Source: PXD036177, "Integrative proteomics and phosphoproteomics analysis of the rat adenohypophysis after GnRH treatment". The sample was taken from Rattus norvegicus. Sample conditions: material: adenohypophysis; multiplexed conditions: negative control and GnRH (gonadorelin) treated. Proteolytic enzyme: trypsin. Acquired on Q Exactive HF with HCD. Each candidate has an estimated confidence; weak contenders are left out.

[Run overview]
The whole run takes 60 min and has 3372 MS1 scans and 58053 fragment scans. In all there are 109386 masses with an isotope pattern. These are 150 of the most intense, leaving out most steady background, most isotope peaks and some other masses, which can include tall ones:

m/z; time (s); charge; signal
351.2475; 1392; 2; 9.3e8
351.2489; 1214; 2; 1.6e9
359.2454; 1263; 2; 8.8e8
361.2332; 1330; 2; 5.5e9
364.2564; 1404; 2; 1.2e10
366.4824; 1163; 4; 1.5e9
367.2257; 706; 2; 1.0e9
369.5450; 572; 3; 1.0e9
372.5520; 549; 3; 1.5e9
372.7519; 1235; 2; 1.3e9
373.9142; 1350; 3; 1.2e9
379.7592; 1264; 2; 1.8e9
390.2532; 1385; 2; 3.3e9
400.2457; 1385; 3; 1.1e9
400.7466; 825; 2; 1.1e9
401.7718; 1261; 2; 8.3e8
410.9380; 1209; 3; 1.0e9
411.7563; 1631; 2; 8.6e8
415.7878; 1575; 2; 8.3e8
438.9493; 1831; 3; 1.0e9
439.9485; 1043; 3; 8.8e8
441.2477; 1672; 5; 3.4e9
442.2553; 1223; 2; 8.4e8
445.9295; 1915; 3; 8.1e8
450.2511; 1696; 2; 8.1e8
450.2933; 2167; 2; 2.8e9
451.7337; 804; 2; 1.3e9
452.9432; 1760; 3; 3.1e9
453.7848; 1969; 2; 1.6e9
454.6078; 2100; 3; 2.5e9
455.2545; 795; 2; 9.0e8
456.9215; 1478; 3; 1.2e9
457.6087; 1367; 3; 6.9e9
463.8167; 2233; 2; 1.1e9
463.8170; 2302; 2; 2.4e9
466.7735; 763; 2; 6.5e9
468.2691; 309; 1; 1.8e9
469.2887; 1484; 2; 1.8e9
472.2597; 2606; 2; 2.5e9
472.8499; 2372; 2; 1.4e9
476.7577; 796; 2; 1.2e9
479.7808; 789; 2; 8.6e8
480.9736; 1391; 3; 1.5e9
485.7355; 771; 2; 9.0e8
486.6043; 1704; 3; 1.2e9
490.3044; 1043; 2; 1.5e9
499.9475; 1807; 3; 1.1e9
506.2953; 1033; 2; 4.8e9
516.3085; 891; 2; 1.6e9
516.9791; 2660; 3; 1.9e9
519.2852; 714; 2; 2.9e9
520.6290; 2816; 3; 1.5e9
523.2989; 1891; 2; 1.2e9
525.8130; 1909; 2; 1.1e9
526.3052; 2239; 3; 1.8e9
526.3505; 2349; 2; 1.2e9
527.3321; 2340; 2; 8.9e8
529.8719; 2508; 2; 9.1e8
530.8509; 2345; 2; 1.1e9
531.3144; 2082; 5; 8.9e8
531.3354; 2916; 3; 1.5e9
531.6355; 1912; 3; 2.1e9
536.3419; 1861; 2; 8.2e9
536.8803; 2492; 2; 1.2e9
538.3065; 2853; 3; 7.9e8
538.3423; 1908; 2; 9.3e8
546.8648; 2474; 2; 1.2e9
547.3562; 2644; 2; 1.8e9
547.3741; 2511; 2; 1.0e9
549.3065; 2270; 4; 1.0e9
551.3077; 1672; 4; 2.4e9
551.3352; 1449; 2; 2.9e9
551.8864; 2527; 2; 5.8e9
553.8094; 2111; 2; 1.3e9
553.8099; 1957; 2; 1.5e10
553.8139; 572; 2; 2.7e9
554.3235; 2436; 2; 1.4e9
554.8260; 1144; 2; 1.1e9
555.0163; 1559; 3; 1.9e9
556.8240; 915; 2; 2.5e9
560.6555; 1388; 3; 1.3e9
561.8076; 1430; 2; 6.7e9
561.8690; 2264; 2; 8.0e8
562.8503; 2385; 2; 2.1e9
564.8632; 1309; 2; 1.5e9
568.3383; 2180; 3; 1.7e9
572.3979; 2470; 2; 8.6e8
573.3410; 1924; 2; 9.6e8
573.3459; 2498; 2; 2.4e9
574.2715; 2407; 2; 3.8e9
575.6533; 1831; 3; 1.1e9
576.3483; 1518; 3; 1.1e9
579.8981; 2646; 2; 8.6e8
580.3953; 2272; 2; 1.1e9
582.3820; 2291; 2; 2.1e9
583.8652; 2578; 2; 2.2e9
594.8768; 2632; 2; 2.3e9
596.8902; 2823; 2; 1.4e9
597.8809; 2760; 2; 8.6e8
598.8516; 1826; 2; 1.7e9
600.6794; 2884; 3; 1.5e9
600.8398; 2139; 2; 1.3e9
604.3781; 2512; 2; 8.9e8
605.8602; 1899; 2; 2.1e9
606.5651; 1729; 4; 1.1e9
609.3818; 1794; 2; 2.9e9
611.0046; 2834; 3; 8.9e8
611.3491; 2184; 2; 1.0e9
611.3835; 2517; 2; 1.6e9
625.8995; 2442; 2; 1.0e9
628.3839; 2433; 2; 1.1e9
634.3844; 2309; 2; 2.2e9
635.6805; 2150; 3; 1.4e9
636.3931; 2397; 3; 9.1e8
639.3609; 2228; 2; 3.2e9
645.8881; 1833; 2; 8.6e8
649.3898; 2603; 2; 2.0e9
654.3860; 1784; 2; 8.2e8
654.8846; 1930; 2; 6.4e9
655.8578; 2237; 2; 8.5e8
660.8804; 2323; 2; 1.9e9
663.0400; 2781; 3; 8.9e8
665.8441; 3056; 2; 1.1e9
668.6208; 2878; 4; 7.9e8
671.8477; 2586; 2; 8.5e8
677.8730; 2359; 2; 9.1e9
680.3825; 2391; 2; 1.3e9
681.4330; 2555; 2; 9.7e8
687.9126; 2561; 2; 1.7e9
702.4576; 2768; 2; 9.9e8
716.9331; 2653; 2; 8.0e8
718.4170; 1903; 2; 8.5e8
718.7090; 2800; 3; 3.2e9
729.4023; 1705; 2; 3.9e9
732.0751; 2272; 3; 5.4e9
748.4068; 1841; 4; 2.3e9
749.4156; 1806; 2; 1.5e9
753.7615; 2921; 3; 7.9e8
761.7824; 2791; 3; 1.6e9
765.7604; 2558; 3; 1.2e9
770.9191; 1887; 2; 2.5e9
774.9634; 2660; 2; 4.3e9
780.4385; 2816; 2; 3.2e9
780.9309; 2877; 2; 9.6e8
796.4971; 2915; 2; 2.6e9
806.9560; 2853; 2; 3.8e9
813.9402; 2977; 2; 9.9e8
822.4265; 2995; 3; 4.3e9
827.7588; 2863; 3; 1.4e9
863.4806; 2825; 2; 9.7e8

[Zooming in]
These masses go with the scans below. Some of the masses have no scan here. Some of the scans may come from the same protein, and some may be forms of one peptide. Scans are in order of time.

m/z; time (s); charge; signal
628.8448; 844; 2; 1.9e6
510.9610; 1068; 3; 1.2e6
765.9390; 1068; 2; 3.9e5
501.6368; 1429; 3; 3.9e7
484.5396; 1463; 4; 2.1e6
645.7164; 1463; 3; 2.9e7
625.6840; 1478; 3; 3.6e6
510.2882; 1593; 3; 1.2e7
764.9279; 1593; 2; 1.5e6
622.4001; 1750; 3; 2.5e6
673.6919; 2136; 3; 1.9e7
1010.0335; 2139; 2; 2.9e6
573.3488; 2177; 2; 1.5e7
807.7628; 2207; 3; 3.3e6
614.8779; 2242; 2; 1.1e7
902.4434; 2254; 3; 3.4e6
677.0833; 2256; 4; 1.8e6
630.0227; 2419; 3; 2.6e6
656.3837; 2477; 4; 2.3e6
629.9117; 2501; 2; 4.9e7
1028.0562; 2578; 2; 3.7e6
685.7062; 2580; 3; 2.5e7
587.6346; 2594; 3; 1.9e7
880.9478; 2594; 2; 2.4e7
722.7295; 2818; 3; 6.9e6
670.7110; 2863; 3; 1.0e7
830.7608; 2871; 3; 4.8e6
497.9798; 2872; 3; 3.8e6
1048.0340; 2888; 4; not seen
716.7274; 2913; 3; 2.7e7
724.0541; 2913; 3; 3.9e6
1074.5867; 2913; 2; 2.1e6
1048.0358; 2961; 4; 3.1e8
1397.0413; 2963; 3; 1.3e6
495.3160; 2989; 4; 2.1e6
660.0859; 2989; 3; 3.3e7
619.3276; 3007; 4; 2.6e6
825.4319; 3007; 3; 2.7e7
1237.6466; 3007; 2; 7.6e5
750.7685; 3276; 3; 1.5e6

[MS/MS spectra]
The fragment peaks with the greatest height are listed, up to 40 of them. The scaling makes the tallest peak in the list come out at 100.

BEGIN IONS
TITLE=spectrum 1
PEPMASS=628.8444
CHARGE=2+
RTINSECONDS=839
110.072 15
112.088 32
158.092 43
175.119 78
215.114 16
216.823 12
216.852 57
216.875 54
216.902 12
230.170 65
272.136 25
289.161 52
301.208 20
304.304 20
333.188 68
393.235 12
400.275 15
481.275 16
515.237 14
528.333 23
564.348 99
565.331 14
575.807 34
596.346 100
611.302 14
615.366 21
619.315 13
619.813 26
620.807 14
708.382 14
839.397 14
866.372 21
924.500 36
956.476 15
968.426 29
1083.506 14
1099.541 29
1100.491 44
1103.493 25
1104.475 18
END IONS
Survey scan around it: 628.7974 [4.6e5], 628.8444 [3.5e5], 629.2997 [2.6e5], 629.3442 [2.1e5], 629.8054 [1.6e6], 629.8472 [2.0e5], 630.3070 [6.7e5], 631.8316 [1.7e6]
What each peak is: y(1) +R = 175.119; y(3) +TG = 333.188; y(9) = 956.476; b(1) +(tmt)-A = 301.208; b(2) +V = 400.275; b(3) +Q = 528.333; b(4) +S = 615.366; b(7) +PPD = 924.500; y(1)-NH3 = 158.092; y(2)-NH3 = 215.114; y(8)-H2O = 839.397; imm R-NH3 = 112.088; whole tag = 230.170
Hits:
1. (tmt)-AVQSPPDTGR (confidence 0.99)

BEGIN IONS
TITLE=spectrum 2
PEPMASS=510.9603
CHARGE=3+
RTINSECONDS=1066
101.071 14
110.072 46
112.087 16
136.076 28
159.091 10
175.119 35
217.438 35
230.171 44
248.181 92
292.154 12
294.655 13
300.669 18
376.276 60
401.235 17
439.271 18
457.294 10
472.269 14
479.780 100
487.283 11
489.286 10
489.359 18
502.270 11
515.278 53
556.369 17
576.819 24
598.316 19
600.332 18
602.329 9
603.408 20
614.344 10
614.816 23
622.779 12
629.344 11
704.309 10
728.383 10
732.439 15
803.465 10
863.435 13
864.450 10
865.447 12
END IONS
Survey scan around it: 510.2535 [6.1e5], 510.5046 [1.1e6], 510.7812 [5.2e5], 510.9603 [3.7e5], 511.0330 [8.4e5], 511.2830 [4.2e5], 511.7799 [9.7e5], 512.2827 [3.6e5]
What each peak is: y(1) +K(tmt) = 376.276; y(2) +L = 489.359; y(3) +N = 603.408; y(4) +E = 732.439; b(2) +(tmt)-QN = 472.269; b(3) +Q = 600.332; b(4) +Q = 728.383; imm Q = 101.071; whole tag = 230.171
Hits:
1. (tmt)-QNQQAENLK(tmt) (confidence 0.99)

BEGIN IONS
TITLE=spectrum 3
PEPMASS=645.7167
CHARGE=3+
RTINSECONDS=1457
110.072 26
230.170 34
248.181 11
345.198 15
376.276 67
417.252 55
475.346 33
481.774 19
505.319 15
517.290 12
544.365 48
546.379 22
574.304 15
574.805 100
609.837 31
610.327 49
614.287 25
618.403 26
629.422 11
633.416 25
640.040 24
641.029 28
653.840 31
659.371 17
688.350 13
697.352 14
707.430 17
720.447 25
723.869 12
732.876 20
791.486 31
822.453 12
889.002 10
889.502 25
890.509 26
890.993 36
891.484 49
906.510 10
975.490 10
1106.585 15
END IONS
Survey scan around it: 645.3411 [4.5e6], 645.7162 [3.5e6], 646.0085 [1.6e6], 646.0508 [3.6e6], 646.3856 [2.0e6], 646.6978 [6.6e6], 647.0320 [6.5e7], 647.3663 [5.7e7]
What each peak is: y(1) +K(tmt) = 376.276; y(2) +E = 505.319; y(3) +L = 618.403; b(6) 2+ = 609.837; b(7) 2+ +V = 659.371; p-NH3 3+ = 640.040; whole tag = 230.170
Hits:
1. (tmt)-K(tmt)QTC(cam)QNVLEK(tmt) (confidence 0.90)

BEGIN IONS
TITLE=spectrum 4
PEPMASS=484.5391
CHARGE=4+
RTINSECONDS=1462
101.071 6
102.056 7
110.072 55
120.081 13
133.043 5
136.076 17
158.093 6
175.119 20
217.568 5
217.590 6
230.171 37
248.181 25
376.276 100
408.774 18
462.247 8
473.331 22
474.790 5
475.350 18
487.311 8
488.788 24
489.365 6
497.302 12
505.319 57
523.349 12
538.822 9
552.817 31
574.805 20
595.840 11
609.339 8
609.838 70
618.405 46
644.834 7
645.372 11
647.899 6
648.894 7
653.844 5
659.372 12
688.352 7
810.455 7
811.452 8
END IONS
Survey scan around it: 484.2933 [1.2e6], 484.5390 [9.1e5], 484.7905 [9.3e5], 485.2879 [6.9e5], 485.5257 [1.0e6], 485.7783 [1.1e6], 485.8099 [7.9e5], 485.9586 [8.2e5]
Same neutral mass as scan 3, at another charge and at about the same time. Recurring here: that scan's b(6) 2+, b(7) 2+, y(1), y(2) and y(3).
What each peak is: y(1) +K(tmt) = 376.276; y(2) +E = 505.319; y(3) +L = 618.405; b(3) 2+ +(tmt)-K(tmt)QT = 408.774; b(4) 2+ +C(cam) = 488.788; b(5) 2+ +Q = 552.817; b(6) 2+ +N = 609.838; b(7) 2+ +V = 659.372; y(2)-H2O = 487.311; imm Q = 101.071; imm E = 102.056; imm C(cam) = 133.043; whole tag = 230.171
Hits:
1. (tmt)-K(tmt)QTC(cam)QNVLEK(tmt) (confidence 0.99)

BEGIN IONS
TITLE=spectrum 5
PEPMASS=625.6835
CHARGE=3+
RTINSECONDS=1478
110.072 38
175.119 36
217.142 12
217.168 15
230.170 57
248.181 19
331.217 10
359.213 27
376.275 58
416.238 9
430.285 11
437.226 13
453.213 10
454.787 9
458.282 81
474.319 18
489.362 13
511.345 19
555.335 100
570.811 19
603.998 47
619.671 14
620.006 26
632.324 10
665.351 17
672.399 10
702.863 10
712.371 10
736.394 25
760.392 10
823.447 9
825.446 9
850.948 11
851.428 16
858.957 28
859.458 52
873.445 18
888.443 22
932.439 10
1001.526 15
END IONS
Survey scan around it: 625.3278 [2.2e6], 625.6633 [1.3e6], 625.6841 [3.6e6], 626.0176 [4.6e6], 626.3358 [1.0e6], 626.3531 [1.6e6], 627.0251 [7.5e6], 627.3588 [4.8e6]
What each peak is: y(1) +R = 175.119; b(2) +(tmt)-GE = 416.238; b(8) 2+ = 672.399; b(11) 2+ +ENN = 850.948; y(6)-NH3 = 1001.526; y(9)-NH3 2+ = 665.351; p-H2O 3+ = 619.671; p-NH3 3+ = 620.006; whole tag = 230.170
Hits:
1. (tmt)-GEIQSLK(tmt)EENNR (confidence 0.90)
Likely interfering peptide: (tmt)-ELC(cam)QQIHAEC(cam)K(tmt), charge 3, m/z 625.33; its peaks: y(1) = 376.275; b(3) = 632.324; b(4) = 760.392; y(5) = 873.445; b(5) = 888.443

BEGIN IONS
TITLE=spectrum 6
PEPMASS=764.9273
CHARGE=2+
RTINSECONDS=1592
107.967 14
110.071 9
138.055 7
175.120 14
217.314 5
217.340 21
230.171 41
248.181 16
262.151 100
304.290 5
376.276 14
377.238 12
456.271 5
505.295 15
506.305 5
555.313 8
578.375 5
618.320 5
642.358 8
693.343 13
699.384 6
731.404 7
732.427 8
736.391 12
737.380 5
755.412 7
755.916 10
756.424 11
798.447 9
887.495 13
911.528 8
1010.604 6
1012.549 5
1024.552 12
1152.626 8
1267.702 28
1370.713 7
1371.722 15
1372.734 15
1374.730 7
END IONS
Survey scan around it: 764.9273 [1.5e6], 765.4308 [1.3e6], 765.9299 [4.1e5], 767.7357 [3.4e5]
What each peak is: y(1) +R = 175.120; y(2) +S = 262.151; y(6) = 618.320; y(7) +I = 731.404; y(9) +GV = 887.495; y(10) +H = 1024.552; y(11) +Q = 1152.626; b(1) +(tmt)-F = 377.238; b(2) +Q = 505.295; b(3) +H = 642.358; b(4) +G = 699.384; b(5) +V = 798.447; b(6) +I = 911.528; b(6) 2+ = 456.271; b(7) +V = 1010.604; b(10) +AAD = 1267.702; p-H2O 2+ = 755.916; imm H = 110.071; whole tag = 230.171; p-H2O 2+ isotope = 756.424
Hits:
1. (tmt)-FQHGVIVAADSR (confidence 0.99)

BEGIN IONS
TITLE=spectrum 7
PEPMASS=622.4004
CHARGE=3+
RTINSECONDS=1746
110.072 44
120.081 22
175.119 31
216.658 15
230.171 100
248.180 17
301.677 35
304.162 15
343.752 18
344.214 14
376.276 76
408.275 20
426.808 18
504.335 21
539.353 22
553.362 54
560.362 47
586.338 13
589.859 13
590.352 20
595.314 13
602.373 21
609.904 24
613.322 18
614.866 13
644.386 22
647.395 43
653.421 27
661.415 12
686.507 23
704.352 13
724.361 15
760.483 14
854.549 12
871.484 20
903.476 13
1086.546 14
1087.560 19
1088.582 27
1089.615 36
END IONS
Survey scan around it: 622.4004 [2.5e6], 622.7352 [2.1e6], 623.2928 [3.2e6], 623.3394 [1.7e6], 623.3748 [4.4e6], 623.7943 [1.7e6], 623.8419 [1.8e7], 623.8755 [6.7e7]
What each peak is: y(1) +K(tmt) = 376.276; y(3) +PS = 560.362; y(4) +S = 647.395; y(5) +I = 760.483; y(9) 2+ = 590.352; b(2) 2+ +(tmt)-VK(tmt) = 343.752; b(6) 2+ = 553.362; b(7) 2+ +I = 609.904; b(8) 2+ +S = 653.421; whole tag = 230.171
Hits:
1. (tmt)-VK(tmt)PPPQISPSK(tmt) (confidence 0.99)

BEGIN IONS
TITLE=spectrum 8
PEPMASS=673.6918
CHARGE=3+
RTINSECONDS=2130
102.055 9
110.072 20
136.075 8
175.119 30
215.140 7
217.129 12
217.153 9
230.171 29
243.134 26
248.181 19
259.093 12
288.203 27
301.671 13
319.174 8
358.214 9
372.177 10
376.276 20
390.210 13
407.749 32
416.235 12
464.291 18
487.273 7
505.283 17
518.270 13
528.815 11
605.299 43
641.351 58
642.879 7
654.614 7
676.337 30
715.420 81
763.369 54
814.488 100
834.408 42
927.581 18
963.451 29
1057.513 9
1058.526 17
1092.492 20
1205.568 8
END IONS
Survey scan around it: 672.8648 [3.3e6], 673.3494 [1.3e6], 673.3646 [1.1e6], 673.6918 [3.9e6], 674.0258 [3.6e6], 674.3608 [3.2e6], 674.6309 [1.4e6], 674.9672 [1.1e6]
What each peak is: y(1) +R = 175.119; y(3) +GS = 319.174; y(4) +A = 390.210; y(5) +Q = 518.270; y(6) +S = 605.299; y(7) +A = 676.337; y(8) +S = 763.369; y(9) +A = 834.408; y(10) +E = 963.451; y(11) +E = 1092.492; y(12) +L = 1205.568; b(3) +(tmt)-TSS = 505.283; b(5) +PL = 715.420; b(6) +V = 814.488; b(7) +L = 927.581; b(3)-H2O = 487.273; internal LE-CO = 215.140; internal LE = 243.134; internal EE = 259.093; internal LEE = 372.177; imm E = 102.055; whole tag = 230.171
Hits:
1. (tmt)-TSSPLVLEEASASQAGSR (confidence 0.99)

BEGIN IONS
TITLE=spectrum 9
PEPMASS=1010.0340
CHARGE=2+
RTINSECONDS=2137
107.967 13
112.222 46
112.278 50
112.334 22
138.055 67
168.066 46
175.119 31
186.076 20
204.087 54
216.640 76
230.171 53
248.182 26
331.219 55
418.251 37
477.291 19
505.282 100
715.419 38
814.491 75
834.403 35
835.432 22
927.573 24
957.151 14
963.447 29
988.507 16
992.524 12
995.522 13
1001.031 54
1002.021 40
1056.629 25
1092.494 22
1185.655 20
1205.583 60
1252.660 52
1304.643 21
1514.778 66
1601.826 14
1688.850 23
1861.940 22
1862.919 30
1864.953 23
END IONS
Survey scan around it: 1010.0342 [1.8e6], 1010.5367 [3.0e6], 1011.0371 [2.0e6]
The same neutral mass as scan 8, at another charge and at about the same time. Recurring here: scan 8's b(5), b(6), b(7), y(1), y(9), y(10), y(11) and y(12).
What each peak is: y(1) +R = 175.119; y(9) = 834.403; y(10) +E = 963.447; y(11) +E = 1092.494; y(12) +L = 1205.583; y(13) +V = 1304.643; y(15) +PL = 1514.778; y(16) +S = 1601.826; y(17) +S = 1688.850; b(1) +(tmt)-T = 331.219; b(2) +S = 418.251; b(3) +S = 505.282; b(5) +PL = 715.419; b(6) +V = 814.491; b(7) +L = 927.573; b(8) +E = 1056.629; b(9) +E = 1185.655; a(3) = 477.291; p-H2O 2+ = 1001.031; whole tag = 230.171
Hits:
1. (tmt)-TSSPLVLEEASASQAGSR (confidence 0.99)

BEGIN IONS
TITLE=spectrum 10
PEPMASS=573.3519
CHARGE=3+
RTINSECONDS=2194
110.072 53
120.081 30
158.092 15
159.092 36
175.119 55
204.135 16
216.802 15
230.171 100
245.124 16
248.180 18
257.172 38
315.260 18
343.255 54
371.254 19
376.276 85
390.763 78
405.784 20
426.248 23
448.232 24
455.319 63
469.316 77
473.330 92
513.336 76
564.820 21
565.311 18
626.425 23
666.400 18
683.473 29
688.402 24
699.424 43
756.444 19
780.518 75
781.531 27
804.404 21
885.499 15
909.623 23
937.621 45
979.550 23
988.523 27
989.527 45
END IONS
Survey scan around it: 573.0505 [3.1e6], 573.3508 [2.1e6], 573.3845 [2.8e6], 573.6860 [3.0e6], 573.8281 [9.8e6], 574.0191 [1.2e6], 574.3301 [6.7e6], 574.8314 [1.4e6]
What each peak is: y(1) +K(tmt) = 376.276; y(2) +H = 513.336; y(2) 2+ = 257.172; y(3) +L = 626.425; y(11) 2+ = 688.402; b(1) +(tmt)-L = 343.255; b(4) +PPE = 666.400; b(8) = 979.550; a(1) = 315.260; imm H = 110.072; whole tag = 230.171
Hits:
1. (tmt)-LPPEQGAGLLHK(tmt) (confidence 0.99)

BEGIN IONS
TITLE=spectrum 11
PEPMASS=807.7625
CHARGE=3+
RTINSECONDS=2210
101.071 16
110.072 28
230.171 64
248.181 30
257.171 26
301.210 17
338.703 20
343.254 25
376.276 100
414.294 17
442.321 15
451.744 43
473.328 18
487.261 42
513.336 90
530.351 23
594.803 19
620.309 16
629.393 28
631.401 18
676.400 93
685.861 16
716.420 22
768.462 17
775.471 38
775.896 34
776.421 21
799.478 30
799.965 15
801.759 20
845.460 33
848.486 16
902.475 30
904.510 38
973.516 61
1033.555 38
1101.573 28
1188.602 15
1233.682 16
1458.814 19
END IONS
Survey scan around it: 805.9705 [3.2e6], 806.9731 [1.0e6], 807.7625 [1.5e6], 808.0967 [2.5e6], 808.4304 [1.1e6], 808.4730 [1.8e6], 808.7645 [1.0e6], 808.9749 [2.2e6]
What each peak is: y(1) +K(tmt) = 376.276; y(2) +H = 513.336; y(2) 2+ = 257.171; y(3) +Y = 676.400; y(3) 2+ = 338.703; y(4) +V = 775.471; y(5) +E = 904.510; y(6) +Q(deam) = 1033.555; y(8) +SL = 1233.682; b(1) +(tmt)-A = 301.210; b(2) +I = 414.294; b(5) +GSA = 629.393; b(6) +S = 716.420; b(7) +E = 845.460; b(8) +G = 902.475; b(9) +A = 973.516; b(10) +Q = 1101.573; b(11) +S = 1188.602; p-H2O 3+ = 801.759; imm Q = 101.071; imm H = 110.072; whole tag = 230.171
Hits:
1. (tmt)-AIGSASEGAQSSLQ(deam)EVYHK(tmt) (confidence 0.99)

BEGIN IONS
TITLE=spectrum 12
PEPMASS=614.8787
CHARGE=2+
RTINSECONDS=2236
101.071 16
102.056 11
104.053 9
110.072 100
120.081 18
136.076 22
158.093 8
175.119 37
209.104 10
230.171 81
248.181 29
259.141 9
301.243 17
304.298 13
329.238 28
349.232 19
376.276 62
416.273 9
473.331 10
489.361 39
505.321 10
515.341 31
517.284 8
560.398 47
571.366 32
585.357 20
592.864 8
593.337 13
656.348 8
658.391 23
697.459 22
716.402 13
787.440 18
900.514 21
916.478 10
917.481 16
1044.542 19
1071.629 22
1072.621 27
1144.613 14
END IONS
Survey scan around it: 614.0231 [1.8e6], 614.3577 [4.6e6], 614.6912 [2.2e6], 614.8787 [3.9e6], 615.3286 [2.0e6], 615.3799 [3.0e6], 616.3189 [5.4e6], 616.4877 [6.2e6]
What each peak is: y(1) +R = 175.119; y(6) = 658.391; y(7) +E = 787.440; y(8) +L = 900.514; b(1) +(tmt)-V = 329.238; b(3) +LE = 571.366; y(1)-NH3 = 158.093; y(2)-NH3 = 259.141; a(1) = 301.243; imm E = 102.056; whole tag = 230.171
Hits:
1. (tmt)-VLEPLTATR (confidence 0.99)

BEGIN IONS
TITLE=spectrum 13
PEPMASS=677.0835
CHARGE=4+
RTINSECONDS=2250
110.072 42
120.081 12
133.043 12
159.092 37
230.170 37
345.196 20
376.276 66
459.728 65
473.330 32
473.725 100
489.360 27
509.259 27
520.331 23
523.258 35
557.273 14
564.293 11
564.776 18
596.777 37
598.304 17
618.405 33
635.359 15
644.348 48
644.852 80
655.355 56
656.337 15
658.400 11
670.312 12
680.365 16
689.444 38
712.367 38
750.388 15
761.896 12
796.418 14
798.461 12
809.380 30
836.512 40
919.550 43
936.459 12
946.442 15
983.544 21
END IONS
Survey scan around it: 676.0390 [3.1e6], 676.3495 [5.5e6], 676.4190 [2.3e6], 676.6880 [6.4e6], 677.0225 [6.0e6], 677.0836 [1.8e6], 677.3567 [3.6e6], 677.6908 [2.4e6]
What each peak is: y(1) +K(tmt) = 376.276; y(3) +GS = 520.331; y(4) +D = 635.359; y(5) +D = 750.388; b(9) 2+ = 598.304; b(11) 2+ +LD = 712.367; b(12) 2+ +V = 761.896; imm H = 110.072; imm C(cam) = 133.043; imm W = 159.092; whole tag = 230.170
Hits:
1. (tmt)-AQQM(ox)HTGPVLDVC(cam)WSDDGSK(tmt) (confidence 0.90)
Likely interfering peptide: (tmt)-FSQC(cam)GHVM(ox)FAEIK(tmt), charge 3, m/z 676.69; its peaks: y(2) = 489.360; y(3) = 618.405; y(4) = 689.444; b(5) = 809.380; y(5) = 836.512; b(6) = 946.442; y(6) = 983.544

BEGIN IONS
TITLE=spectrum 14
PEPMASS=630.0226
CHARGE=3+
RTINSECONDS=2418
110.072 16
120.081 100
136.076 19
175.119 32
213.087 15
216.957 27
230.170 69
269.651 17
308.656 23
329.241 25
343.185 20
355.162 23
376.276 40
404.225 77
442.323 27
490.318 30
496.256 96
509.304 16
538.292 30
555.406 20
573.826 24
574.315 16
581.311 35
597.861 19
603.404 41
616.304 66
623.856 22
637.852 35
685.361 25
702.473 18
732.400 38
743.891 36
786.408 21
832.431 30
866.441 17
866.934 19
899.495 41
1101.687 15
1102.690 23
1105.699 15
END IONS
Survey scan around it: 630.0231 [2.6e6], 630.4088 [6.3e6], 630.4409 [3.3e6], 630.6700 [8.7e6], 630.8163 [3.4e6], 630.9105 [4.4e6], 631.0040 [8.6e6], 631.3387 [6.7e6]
What each peak is: y(1) +K(tmt) = 376.276; y(2) +N = 490.318; y(3) +L = 603.404; y(4) +V = 702.473; b(3) +(tmt)-NGH = 538.292; b(3) 2+ = 269.651; b(4) +F = 685.361; b(4) 2+ = 343.185; b(5) +F = 832.431; internal PEQ = 355.162; imm H = 110.072; imm F = 120.081; whole tag = 230.170
Hits:
1. (tmt)-NGHFFPEQVLNK(tmt) (confidence 0.99)
Likely interfering peptide: (tmt)-FDREVDIGIPDATGR, charge 3, m/z 630.67; its peaks: y(1) = 175.119; y(4) = 404.225; y(6) = 616.304; y(8) = 786.408; y(9) = 899.495

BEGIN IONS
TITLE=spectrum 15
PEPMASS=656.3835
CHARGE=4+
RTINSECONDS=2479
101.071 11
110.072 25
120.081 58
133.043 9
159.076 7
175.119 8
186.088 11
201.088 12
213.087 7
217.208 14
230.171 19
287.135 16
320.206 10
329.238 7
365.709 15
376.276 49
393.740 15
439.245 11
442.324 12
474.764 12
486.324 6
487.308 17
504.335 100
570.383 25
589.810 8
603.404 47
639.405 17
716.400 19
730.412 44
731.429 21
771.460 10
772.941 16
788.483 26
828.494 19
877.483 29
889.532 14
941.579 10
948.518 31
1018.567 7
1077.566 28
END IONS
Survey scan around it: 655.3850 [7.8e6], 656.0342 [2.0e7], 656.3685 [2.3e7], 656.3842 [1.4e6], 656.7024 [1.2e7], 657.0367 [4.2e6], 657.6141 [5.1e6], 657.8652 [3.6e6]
What each peak is: y(1) +R = 175.119; y(8) = 828.494; y(9) +L = 941.579; b(12) 2+ = 716.400; b(13) 2+ +L = 772.941; b(6)-NH3 = 948.518; b(6)-NH3 2+ = 474.764; imm Q = 101.071; imm H = 110.072; whole tag = 230.171
Hits:
1. (tmt)-QRPEPQGVGPVGLHLGVTPSVLR (confidence 0.85)
2. something unlisted (confidence 0.15)

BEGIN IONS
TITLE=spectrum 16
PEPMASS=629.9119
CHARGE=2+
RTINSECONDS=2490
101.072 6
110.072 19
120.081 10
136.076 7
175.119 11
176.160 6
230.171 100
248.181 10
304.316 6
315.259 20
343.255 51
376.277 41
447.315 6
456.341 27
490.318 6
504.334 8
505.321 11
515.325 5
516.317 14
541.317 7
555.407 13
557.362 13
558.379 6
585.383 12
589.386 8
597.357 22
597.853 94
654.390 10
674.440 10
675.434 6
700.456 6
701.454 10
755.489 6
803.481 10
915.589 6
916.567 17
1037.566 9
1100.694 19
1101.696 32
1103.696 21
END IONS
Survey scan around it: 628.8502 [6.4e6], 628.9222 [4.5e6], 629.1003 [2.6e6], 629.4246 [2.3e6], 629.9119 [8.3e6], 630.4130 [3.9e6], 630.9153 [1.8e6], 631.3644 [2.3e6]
What each peak is: y(1) +K(tmt) = 376.277; y(2) +Q = 504.334; y(4) +GL = 674.440; y(5) +E = 803.481; y(6) +L = 916.567; b(1) +(tmt)-L = 343.255; b(2) +L = 456.341; b(3) +E = 585.383; b(5) +GL = 755.489; a(1) = 315.259; imm Q = 101.072; whole tag = 230.171
Hits:
1. (tmt)-LLEGLQK(tmt) (confidence 0.20)
2. (tmt)-ILEGLQK(tmt) (confidence 0.20)
3. (tmt)-LLELGQK(tmt) (confidence 0.10)
4. something unlisted (confidence 0.50)

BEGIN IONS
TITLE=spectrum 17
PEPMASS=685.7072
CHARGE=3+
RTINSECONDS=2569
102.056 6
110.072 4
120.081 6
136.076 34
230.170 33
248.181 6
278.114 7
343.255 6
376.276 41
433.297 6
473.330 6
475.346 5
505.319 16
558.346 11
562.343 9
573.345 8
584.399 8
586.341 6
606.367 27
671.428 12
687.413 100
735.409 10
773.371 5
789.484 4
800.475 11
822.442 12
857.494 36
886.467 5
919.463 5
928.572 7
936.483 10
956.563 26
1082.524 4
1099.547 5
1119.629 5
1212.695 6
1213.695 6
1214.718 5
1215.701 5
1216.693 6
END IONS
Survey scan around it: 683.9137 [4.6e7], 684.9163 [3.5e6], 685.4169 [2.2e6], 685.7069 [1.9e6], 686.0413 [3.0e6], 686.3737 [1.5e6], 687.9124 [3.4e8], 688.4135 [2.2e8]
What each peak is: y(1) +K(tmt) = 376.276; y(2) +E = 505.319; y(3) +T = 606.367; y(4) +E = 735.409; y(5) +S = 822.442; y(6) +N = 936.483; y(7) +Y = 1099.547; b(1) +(tmt)-L = 343.255; b(3) +TN = 558.346; b(4) +L = 671.428; b(5) +E = 800.475; b(6) +G = 857.494; b(7) +V = 956.563; b(8) +Y = 1119.629; y(6)-NH3 = 919.463; y(7)-NH3 = 1082.524; a(7) = 928.572; internal YN = 278.114; imm E = 102.056; imm Y = 136.076; whole tag = 230.170
Hits:
1. (tmt)-LTNLEGVYNSETEK(tmt) (confidence 0.99)

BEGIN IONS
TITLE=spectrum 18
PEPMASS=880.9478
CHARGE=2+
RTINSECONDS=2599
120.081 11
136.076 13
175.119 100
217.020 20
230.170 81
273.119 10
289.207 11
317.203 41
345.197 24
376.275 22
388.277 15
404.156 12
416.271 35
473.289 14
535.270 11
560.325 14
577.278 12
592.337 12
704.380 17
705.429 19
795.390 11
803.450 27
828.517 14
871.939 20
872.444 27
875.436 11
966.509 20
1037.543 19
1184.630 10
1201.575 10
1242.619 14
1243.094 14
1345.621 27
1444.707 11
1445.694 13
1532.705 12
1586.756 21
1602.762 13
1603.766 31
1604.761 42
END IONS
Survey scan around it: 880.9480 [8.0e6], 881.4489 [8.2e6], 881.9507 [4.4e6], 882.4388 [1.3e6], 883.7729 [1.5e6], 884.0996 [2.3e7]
What each peak is: y(1) +R = 175.119; y(5) = 577.278; y(7) +AF = 795.390; y(11) = 1201.575; y(13) +GS = 1345.621; y(14) +V = 1444.707; b(1) +(tmt)-S = 317.203; b(2) +V = 416.271; b(3) +G = 473.289; b(4) +S = 560.325; b(6) +GS = 704.380; b(7) +V = 803.450; b(8) +Y = 966.509; b(9) +A = 1037.543; b(10) +F = 1184.630; b(14) = 1586.756; y(2)-NH3 = 273.119; y(3)-NH3 = 404.156; a(1) = 289.207; a(2) = 388.277; p-H2O 2+ = 871.939; p-NH3 2+ = 872.444; imm F = 120.081; imm Y = 136.076; whole tag = 230.170
Hits:
1. (tmt)-SVGSGSVYAFGVMDR (confidence 0.99)

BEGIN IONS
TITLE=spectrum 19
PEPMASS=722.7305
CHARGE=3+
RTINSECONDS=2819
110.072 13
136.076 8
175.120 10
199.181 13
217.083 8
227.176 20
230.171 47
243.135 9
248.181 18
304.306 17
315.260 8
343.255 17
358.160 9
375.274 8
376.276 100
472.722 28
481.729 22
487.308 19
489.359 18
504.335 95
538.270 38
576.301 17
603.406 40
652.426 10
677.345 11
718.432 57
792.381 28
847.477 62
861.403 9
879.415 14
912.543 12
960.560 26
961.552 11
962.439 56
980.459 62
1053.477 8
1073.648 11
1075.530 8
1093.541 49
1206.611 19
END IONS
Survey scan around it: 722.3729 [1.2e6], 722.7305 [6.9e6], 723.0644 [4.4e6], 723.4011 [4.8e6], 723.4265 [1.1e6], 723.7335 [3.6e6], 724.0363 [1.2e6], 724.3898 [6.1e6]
What each peak is: y(1) +K(tmt) = 376.276; y(2) +Q = 504.335; y(3) +V = 603.406; y(4) +D = 718.432; y(5) +E = 847.477; y(6) +L = 960.560; y(7) +L = 1073.648; b(3) +(tmt)-NTM = 576.301; b(4) +T = 677.345; b(5) +D = 792.381; b(6) +S = 879.415; b(7) +T = 980.459; b(8) +I = 1093.541; b(9) +L = 1206.611; y(2)-NH3 = 487.308; b(6)-H2O = 861.403; b(7)-H2O = 962.439; b(8)-H2O = 1075.530; internal IL-CO = 199.181; internal TD = 217.083; internal IL = 227.176; internal LE = 243.135; internal LED = 358.160; whole tag = 230.171
Hits:
1. (tmt)-NTMTDSTILLEDVQK(tmt) (confidence 0.99)

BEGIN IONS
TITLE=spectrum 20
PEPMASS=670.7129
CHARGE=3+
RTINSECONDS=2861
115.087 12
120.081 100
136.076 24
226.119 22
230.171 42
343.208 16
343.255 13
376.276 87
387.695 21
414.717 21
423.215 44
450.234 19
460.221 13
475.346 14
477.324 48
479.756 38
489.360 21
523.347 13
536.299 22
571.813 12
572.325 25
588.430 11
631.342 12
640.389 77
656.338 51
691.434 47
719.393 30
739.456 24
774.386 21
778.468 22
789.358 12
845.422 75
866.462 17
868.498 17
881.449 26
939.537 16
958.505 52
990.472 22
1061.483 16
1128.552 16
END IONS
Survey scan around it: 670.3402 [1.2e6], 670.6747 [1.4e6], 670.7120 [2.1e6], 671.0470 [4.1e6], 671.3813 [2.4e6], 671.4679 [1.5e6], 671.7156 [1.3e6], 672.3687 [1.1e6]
What each peak is: y(1) +K(tmt) = 376.276; y(2) +T = 477.324; y(3) +Y = 640.389; y(4) +V = 739.456; y(5) +E = 868.498; y(6) +A = 939.537; b(6) = 774.386; b(7) +A = 845.422; b(8) +L = 958.505; imm Y = 136.076; whole tag = 230.171
Hits:
1. (tmt)-AEGSEAALLAEVYTK(tmt) (confidence 0.99)
Likely interfering peptide: (tmt)-VGGEFFFDPQPTDAPR, charge 3, m/z 670.34; its peaks: y(3) = 343.208; b(4) = 572.325; y(6) = 656.338; b(5) = 719.393; b(6) = 866.462; y(8) = 881.449; b(8) = 1128.552

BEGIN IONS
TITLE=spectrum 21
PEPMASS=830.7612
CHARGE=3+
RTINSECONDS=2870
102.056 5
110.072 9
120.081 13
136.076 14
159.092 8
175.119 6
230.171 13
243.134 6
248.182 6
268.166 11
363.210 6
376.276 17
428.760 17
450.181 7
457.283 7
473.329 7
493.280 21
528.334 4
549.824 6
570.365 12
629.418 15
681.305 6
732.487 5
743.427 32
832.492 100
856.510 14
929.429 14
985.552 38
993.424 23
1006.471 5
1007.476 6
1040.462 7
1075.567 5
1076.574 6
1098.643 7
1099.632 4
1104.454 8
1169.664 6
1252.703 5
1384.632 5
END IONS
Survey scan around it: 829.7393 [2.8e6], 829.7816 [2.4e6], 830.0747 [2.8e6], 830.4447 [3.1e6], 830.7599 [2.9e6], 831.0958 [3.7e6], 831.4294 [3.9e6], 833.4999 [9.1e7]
What each peak is: y(3) +HM(ox)F = 450.181; y(8) = 993.424; b(3) +(tmt)-LNA = 528.334; b(5) +TN = 743.427; b(6) +I = 856.510; b(7) +E = 985.552; b(8) +L = 1098.643; b(9) +A = 1169.664; y(8)-CH4SO = 929.429; y(9)-NH3 = 1104.454; b(10)-H2O = 1252.703; imm E = 102.056; imm H = 110.072; imm F = 120.081; whole tag = 230.171
Hits:
1. (tmt)-LNATNIELATVQPGQNFHM(ox)F (confidence 0.75)
2. (tmt)-LNATNIELATVQP(ox)GQNFHMF (confidence 0.10)
3. something unlisted (confidence 0.15)
The peaks do not settle the modification site.

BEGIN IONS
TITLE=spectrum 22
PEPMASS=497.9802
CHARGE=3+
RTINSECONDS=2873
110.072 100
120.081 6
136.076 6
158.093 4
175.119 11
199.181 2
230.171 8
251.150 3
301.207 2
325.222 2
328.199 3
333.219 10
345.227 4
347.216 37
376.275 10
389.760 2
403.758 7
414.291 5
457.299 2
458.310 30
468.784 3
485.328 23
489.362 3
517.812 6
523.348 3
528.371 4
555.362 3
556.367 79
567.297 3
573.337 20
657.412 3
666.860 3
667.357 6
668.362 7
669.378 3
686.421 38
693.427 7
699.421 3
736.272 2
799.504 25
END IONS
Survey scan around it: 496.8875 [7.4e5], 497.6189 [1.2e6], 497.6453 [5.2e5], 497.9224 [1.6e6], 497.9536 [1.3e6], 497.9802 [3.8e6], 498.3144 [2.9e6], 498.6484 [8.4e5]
What each peak is: y(1) +R = 175.119; y(3) +GL = 345.227; y(4) +L = 458.310; y(5) +D = 573.337; y(6) +L = 686.421; y(7) +L = 799.504; y(8) 2+ +H = 468.784; b(1) +(tmt)-A = 301.207; b(2) +L = 414.291; b(3) +A = 485.328; b(4) +A = 556.367; b(5) +H = 693.427; b(5) 2+ = 347.216; b(6) 2+ +L = 403.758; b(8) 2+ +LD = 517.812; y(1)-NH3 = 158.093; y(3)-NH3 = 328.199; a(4) = 528.371; internal HL = 251.150; imm H = 110.072; whole tag = 230.171
Hits:
1. (tmt)-ALAAHLLDLGLR (confidence 0.99)

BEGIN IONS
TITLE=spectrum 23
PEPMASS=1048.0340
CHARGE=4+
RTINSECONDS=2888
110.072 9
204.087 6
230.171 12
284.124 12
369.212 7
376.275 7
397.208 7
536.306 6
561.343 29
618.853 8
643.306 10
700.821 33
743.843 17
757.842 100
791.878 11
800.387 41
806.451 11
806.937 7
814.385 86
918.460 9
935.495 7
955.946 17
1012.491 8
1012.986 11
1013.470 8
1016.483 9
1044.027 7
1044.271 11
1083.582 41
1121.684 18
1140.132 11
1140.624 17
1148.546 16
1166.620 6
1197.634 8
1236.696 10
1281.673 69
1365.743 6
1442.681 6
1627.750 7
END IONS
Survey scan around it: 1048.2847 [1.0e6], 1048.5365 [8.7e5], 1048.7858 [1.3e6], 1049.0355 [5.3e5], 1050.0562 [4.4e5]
What each peak is: y(1) +K(tmt) = 376.275; y(2) +C(cam) = 536.306; y(5) +K(tmt)EV = 1121.684; y(5) 2+ = 561.343; y(6) +D = 1236.696; y(6) 2+ = 618.853; y(7) +E = 1365.743; y(9) 2+ +FV = 806.451; y(15) 2+ = 1083.582; y(16) 2+ +L = 1140.132; y(17) 2+ +D = 1197.634; y(19) 2+ +PA = 1281.673; b(6) = 918.460; b(8) +TE = 1148.546; b(9) 2+ +H = 643.306; b(10) 2+ +D = 700.821; b(11) 2+ +N = 757.842; b(12) +I = 1627.750; b(12) 2+ = 814.385; b(15) 2+ +PAD = 955.946; b(16) 2+ +L = 1012.491; internal PAD = 284.124; internal PSIA = 369.212; internal IPAD = 397.208; imm H = 110.072; whole tag = 230.171; b(16) 2+ isotope = 1012.986; y(16) 2+ isotope = 1140.624
Hits:
1. (tmt)-SQC(cam)LAETEHDNIPADLPSIAADFVEDK(tmt)EVC(cam)K(tmt) (confidence 0.75)
2. something unlisted (confidence 0.25)

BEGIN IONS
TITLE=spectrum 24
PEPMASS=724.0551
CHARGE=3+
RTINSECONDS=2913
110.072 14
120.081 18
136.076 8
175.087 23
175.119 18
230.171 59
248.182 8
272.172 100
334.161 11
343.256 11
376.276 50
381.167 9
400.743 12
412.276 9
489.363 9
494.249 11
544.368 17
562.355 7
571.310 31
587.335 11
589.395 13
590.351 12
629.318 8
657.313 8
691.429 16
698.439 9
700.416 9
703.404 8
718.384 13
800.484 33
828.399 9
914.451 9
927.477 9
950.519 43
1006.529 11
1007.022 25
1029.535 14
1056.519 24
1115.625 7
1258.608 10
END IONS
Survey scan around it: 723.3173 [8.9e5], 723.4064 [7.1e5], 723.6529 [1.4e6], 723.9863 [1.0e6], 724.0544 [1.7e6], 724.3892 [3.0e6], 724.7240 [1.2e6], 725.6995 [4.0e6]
What each peak is: -
Hits: unidentified

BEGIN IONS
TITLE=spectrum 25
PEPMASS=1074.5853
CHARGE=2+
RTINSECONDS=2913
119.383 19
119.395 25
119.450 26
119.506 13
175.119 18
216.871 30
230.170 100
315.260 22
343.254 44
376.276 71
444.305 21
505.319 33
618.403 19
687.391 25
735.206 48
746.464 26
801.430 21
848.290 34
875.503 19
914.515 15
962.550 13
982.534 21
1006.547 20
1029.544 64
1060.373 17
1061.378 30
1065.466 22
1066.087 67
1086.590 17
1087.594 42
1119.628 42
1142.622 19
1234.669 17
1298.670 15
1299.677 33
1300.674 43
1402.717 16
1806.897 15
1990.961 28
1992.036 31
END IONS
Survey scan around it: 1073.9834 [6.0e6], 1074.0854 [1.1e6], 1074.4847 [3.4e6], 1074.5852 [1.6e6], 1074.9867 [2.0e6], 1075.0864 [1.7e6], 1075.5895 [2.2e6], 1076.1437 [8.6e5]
What each peak is: y(1) +K(tmt) = 376.276; y(2) +E = 505.319; y(3) +L = 618.403; y(4) +Q = 746.464; y(5) +E = 875.503; y(6) +M = 1006.547; y(7) +L = 1119.628; y(8) +D = 1234.669; b(1) +(tmt)-L = 343.254; b(2) +T = 444.305; b(4) +NE = 687.391; b(5) +N = 801.430; b(6) +L = 914.515; b(7) +D = 1029.544; b(8) +L = 1142.622; b(10) +ME = 1402.717; a(1) = 315.260; whole tag = 230.170
Hits:
1. (tmt)-LTNENLDLMEQLEK(tmt) (confidence 0.99)

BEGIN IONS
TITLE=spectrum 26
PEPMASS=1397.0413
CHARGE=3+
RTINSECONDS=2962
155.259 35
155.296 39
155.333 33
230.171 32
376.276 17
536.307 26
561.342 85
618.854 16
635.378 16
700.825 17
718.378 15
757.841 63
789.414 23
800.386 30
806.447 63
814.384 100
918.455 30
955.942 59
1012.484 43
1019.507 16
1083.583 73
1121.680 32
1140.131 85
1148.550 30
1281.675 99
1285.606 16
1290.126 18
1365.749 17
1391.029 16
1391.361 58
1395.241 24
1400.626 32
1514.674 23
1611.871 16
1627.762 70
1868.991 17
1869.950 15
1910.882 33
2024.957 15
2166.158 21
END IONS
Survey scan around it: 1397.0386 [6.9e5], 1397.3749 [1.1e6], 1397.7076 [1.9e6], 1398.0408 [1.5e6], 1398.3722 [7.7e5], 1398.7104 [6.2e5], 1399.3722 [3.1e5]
What each peak is: y(1) +K(tmt) = 376.276; y(2) +C(cam) = 536.307; y(3) +V = 635.378; y(5) +K(tmt)E = 1121.680; y(5) 2+ = 561.342; y(6) 2+ +D = 618.854; y(7) +E = 1365.749; y(9) +FV = 1611.871; y(9) 2+ = 806.447; y(12) +AAD = 1868.991; y(15) +PSI = 2166.158; y(15) 2+ = 1083.583; y(16) 2+ +L = 1140.131; y(19) 2+ +PAD = 1281.675; y(21) 2+ +NI = 1395.241; b(4) = 718.378; b(5) +A = 789.414; b(6) +E = 918.455; b(7) +T = 1019.507; b(8) +E = 1148.550; b(9) +H = 1285.606; b(10) +D = 1400.626; b(10) 2+ = 700.825; b(11) +N = 1514.674; b(11) 2+ = 757.841; b(12) +I = 1627.762; b(12) 2+ = 814.384; b(15) +PAD = 1910.882; b(15) 2+ = 955.942; b(16) 2+ +L = 1012.484; p-H2O 3+ = 1391.029; p-NH3 3+ = 1391.361; whole tag = 230.171
Hits:
1. (tmt)-SQC(cam)LAETEHDNIPADLPSIAADFVEDK(tmt)EVC(cam)K(tmt) (confidence 0.75)
2. something unlisted (confidence 0.25)

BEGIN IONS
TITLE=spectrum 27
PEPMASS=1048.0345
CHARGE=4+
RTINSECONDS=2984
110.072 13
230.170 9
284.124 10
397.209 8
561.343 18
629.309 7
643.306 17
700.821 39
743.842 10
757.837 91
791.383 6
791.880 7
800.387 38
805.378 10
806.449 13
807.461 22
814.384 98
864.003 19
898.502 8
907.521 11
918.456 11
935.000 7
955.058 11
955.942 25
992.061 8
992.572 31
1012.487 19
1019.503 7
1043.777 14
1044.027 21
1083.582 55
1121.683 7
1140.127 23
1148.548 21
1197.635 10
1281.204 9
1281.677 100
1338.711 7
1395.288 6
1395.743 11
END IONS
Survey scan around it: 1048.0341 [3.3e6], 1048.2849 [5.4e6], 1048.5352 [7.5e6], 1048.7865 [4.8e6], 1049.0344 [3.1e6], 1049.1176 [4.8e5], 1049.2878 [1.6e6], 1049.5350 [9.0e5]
What each peak is: y(5) = 1121.683; y(5) 2+ = 561.343; y(9) 2+ = 806.449; y(12) 2+ +AAD = 935.000; y(15) 2+ +PSI = 1083.582; y(16) 2+ +L = 1140.127; y(17) 2+ +D = 1197.635; y(19) 2+ +PA = 1281.677; b(6) = 918.456; b(7) +T = 1019.503; b(8) +E = 1148.548; b(9) 2+ +H = 643.306; b(10) 2+ +D = 700.821; b(11) 2+ +N = 757.837; b(12) 2+ +I = 814.384; b(15) 2+ +PAD = 955.942; b(16) 2+ +L = 1012.487; b(12)-H2O 2+ = 805.378; p-NH3 4+ = 1043.777; internal PAD = 284.124; internal IPAD = 397.209; imm H = 110.072; whole tag = 230.170; p-NH3 4+ isotope = 1044.027
Hits:
1. (tmt)-SQC(cam)LAETEHDNIPADLPSIAADFVEDK(tmt)EVC(cam)K(tmt) (confidence 0.40)
2. something unlisted (confidence 0.60)

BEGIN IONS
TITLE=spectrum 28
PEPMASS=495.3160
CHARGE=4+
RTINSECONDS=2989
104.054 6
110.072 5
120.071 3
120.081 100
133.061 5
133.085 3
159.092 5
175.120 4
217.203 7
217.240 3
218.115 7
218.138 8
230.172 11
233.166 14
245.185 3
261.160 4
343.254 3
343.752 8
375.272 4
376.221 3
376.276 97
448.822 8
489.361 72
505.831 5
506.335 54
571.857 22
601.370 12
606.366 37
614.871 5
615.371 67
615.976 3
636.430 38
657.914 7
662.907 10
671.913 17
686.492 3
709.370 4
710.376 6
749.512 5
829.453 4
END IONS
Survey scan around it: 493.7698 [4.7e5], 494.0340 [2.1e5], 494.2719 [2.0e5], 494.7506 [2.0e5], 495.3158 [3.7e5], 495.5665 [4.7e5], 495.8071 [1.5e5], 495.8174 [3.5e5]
What each peak is: y(1) +K(tmt) = 376.276; y(2) +L = 489.361; y(2) 2+ = 245.185; y(3) +F = 636.430; y(4) +L = 749.512; b(2) +(tmt)-K(tmt)V = 686.492; b(2) 2+ = 343.752; b(4) 2+ +PL = 448.822; b(5) 2+ +D = 506.335; b(6) 2+ +M = 571.857; b(7) 2+ +S = 615.371; b(8) 2+ +L = 671.913; b(7)-H2O 2+ = 606.366; b(8)-H2O 2+ = 662.907; internal LF-CO = 233.166; internal LF = 261.160; imm M = 104.054; imm F = 120.081; whole tag = 230.172
Hits:
1. (tmt)-K(tmt)VPLDMSLFLK(tmt) (confidence 0.99)

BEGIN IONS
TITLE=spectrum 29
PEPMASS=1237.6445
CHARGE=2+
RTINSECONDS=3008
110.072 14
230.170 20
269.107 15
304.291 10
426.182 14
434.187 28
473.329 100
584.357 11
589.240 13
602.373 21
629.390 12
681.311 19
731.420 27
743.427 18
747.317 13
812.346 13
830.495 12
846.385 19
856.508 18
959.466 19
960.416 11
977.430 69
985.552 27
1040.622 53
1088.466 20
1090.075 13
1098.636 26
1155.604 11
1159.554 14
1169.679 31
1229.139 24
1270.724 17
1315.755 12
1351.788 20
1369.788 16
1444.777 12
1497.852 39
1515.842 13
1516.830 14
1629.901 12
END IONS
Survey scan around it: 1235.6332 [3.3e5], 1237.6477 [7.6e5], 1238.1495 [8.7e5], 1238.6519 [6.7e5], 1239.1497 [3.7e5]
What each peak is: y(3) +HMF = 434.187; y(8) = 977.430; b(4) = 629.390; b(5) +N = 743.427; b(6) +I = 856.508; b(7) +E = 985.552; b(8) +L = 1098.636; b(9) +A = 1169.679; b(10) +T = 1270.724; b(11) +V = 1369.788; b(12) +Q = 1497.852; y(8)-NH3 = 960.416; y(9)-NH3 = 1088.466; b(11)-H2O = 1351.788; p-NH3 2+ = 1229.139; internal HM = 269.107; internal PGQNFH = 681.311; imm H = 110.072; whole tag = 230.170
Hits:
1. (tmt)-LNATNIELATVQPGQNFHMF (confidence 0.99)

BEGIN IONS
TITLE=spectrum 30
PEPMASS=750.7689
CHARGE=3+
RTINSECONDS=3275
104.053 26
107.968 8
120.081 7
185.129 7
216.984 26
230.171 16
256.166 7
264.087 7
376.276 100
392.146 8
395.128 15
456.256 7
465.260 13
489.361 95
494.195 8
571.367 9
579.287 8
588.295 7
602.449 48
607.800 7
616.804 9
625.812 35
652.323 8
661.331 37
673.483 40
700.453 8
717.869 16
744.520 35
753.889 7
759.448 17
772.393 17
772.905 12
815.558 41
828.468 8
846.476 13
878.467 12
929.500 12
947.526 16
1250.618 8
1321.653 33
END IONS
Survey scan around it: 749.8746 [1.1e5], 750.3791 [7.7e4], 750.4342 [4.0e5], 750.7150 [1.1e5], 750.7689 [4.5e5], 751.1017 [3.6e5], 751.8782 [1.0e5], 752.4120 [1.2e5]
What each peak is: y(1) +K(tmt) = 376.276; y(2) +L = 489.361; y(3) +L = 602.449; y(4) +A = 673.483; y(5) +A = 744.520; y(6) +A = 815.558; b(3) +(tmt)-LID = 571.367; b(5) +ST = 759.448; b(6) +S = 846.476; b(7) +T = 947.526; b(10) +MDG = 1250.618; b(11) +A = 1321.653; b(6)-H2O = 828.468; internal AI = 185.129; internal AIA = 256.166; imm M = 104.053; whole tag = 230.171
Hits:
1. (tmt)-LIDSTSTMDGAIAAALLK(tmt) isolated at M+1 (confidence 0.99)

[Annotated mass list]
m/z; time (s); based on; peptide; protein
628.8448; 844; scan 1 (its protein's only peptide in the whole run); (tmt)-AVQSPPDTGR; Ppm1j (rests on one peptide)
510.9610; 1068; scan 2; (tmt)-QNQQAENLK(tmt); Ppan
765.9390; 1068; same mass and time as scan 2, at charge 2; (tmt)-QNQQAENLK(tmt); Ppan
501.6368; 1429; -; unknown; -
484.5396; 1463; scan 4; (tmt)-K(tmt)QTC(cam)QNVLEK(tmt); Myo5a
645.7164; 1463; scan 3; (tmt)-K(tmt)QTC(cam)QNVLEK(tmt); Myo5a
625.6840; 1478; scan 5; (tmt)-GEIQSLK(tmt)EENNR; Myo5a
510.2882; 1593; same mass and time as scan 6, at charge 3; (tmt)-FQHGVIVAADSR; Psmb5
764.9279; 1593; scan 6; (tmt)-FQHGVIVAADSR; Psmb5
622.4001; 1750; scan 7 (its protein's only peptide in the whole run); (tmt)-VK(tmt)PPPQISPSK(tmt); Bcas3 (rests on one peptide)
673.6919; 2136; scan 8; (tmt)-TSSPLVLEEASASQAGSR; Abcf3
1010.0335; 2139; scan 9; (tmt)-TSSPLVLEEASASQAGSR; Abcf3
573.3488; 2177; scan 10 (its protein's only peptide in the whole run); (tmt)-LPPEQGAGLLHK(tmt); Commd8 (rests on one peptide)
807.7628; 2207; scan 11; (tmt)-AIGSASEGAQSSLQ(deam)EVYHK(tmt); Psma5
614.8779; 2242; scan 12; (tmt)-VLEPLTATR; Ppan
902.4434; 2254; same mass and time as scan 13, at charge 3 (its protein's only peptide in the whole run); (tmt)-AQQM(ox)HTGPVLDVC(cam)WSDDGSK(tmt); Rae1 (rests on one peptide)
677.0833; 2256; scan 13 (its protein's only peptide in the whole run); (tmt)-AQQM(ox)HTGPVLDVC(cam)WSDDGSK(tmt); Rae1 (rests on one peptide)
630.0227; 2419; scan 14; (tmt)-NGHFFPEQVLNK(tmt); Pik3r4
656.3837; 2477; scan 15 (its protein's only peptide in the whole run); (tmt)-QRPEPQGVGPVGLHLGVTPSVLR; Tpp1 (rests on one peptide)
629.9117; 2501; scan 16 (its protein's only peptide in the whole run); (tmt)-LLEGLQK(tmt) (only a guess); Prl3d4, if the peptide is right (rests on one peptide)
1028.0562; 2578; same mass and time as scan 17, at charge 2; (tmt)-LTNLEGVYNSETEK(tmt); Myo5a
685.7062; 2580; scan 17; (tmt)-LTNLEGVYNSETEK(tmt); Myo5a
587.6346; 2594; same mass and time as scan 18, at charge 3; (tmt)-SVGSGSVYAFGVMDR; Psmb5
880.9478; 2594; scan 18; (tmt)-SVGSGSVYAFGVMDR; Psmb5
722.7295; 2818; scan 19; (tmt)-NTMTDSTILLEDVQK(tmt); Myo5a
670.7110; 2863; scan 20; (tmt)-AEGSEAALLAEVYTK(tmt); Abcf3
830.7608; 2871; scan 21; (tmt)-LNATNIELATVQPGQNFHM(ox)F (site uncertain); Psma5
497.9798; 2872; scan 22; (tmt)-ALAAHLLDLGLR; Dnaaf5
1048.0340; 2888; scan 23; (tmt)-SQC(cam)LAETEHDNIPADLPSIAADFVEDK(tmt)EVC(cam)K(tmt) (uncertain); -
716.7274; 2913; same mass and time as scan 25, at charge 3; (tmt)-LTNENLDLMEQLEK(tmt); Myo5a
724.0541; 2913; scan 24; unknown; -
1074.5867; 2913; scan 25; (tmt)-LTNENLDLMEQLEK(tmt); Myo5a
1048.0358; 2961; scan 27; (tmt)-SQC(cam)LAETEHDNIPADLPSIAADFVEDK(tmt)EVC(cam)K(tmt) (only a guess); -
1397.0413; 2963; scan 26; (tmt)-SQC(cam)LAETEHDNIPADLPSIAADFVEDK(tmt)EVC(cam)K(tmt) (uncertain); -
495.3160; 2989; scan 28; (tmt)-K(tmt)VPLDMSLFLK(tmt); Myo5a
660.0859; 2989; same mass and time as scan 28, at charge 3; (tmt)-K(tmt)VPLDMSLFLK(tmt); Myo5a
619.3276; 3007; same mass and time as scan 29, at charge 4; (tmt)-LNATNIELATVQPGQNFHMF; Psma5
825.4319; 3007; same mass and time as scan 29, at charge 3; (tmt)-LNATNIELATVQPGQNFHMF; Psma5
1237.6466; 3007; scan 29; (tmt)-LNATNIELATVQPGQNFHMF; Psma5
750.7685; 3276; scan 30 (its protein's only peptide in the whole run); (tmt)-LIDSTSTMDGAIAAALLK(tmt) isolated at M+1; Smarcad1 (rests on one peptide)

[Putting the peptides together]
- Scans 2 and 12: 2 peptides of Peter pan homolog (Ppan, Q5FVQ2). These scans cover residues 53-61 and 326-334 of its 470 residues.
- Scans 3, 4, 5, 17, 19, 25 and 28: 6 peptides of Unconventional myosin-Va (Myo5a, Q9QYF3). These scans cover residues 724-733, 950-963, 1147-1157, 1287-1301, 1342-1353 and 1381-1394 of its 1828 residues.
- Scans 6 and 18: 2 peptides of Proteasome subunit beta type-5 (Psmb5, P28075). These scans cover residues 67-78 and 186-200 of its 263 residues.
- Scans 8, 9 and 20: 2 peptides of ATP-binding cassette sub-family F member 3 (Abcf3, Q66H39). These scans cover residues 145-162 and 280-294 of its 709 residues.
- Scans 11, 21 and 29: 2 peptides of Proteasome subunit alpha type-5 (Psma5, P34064). These scans cover residues 169-187 and 210-229 of its 241 residues.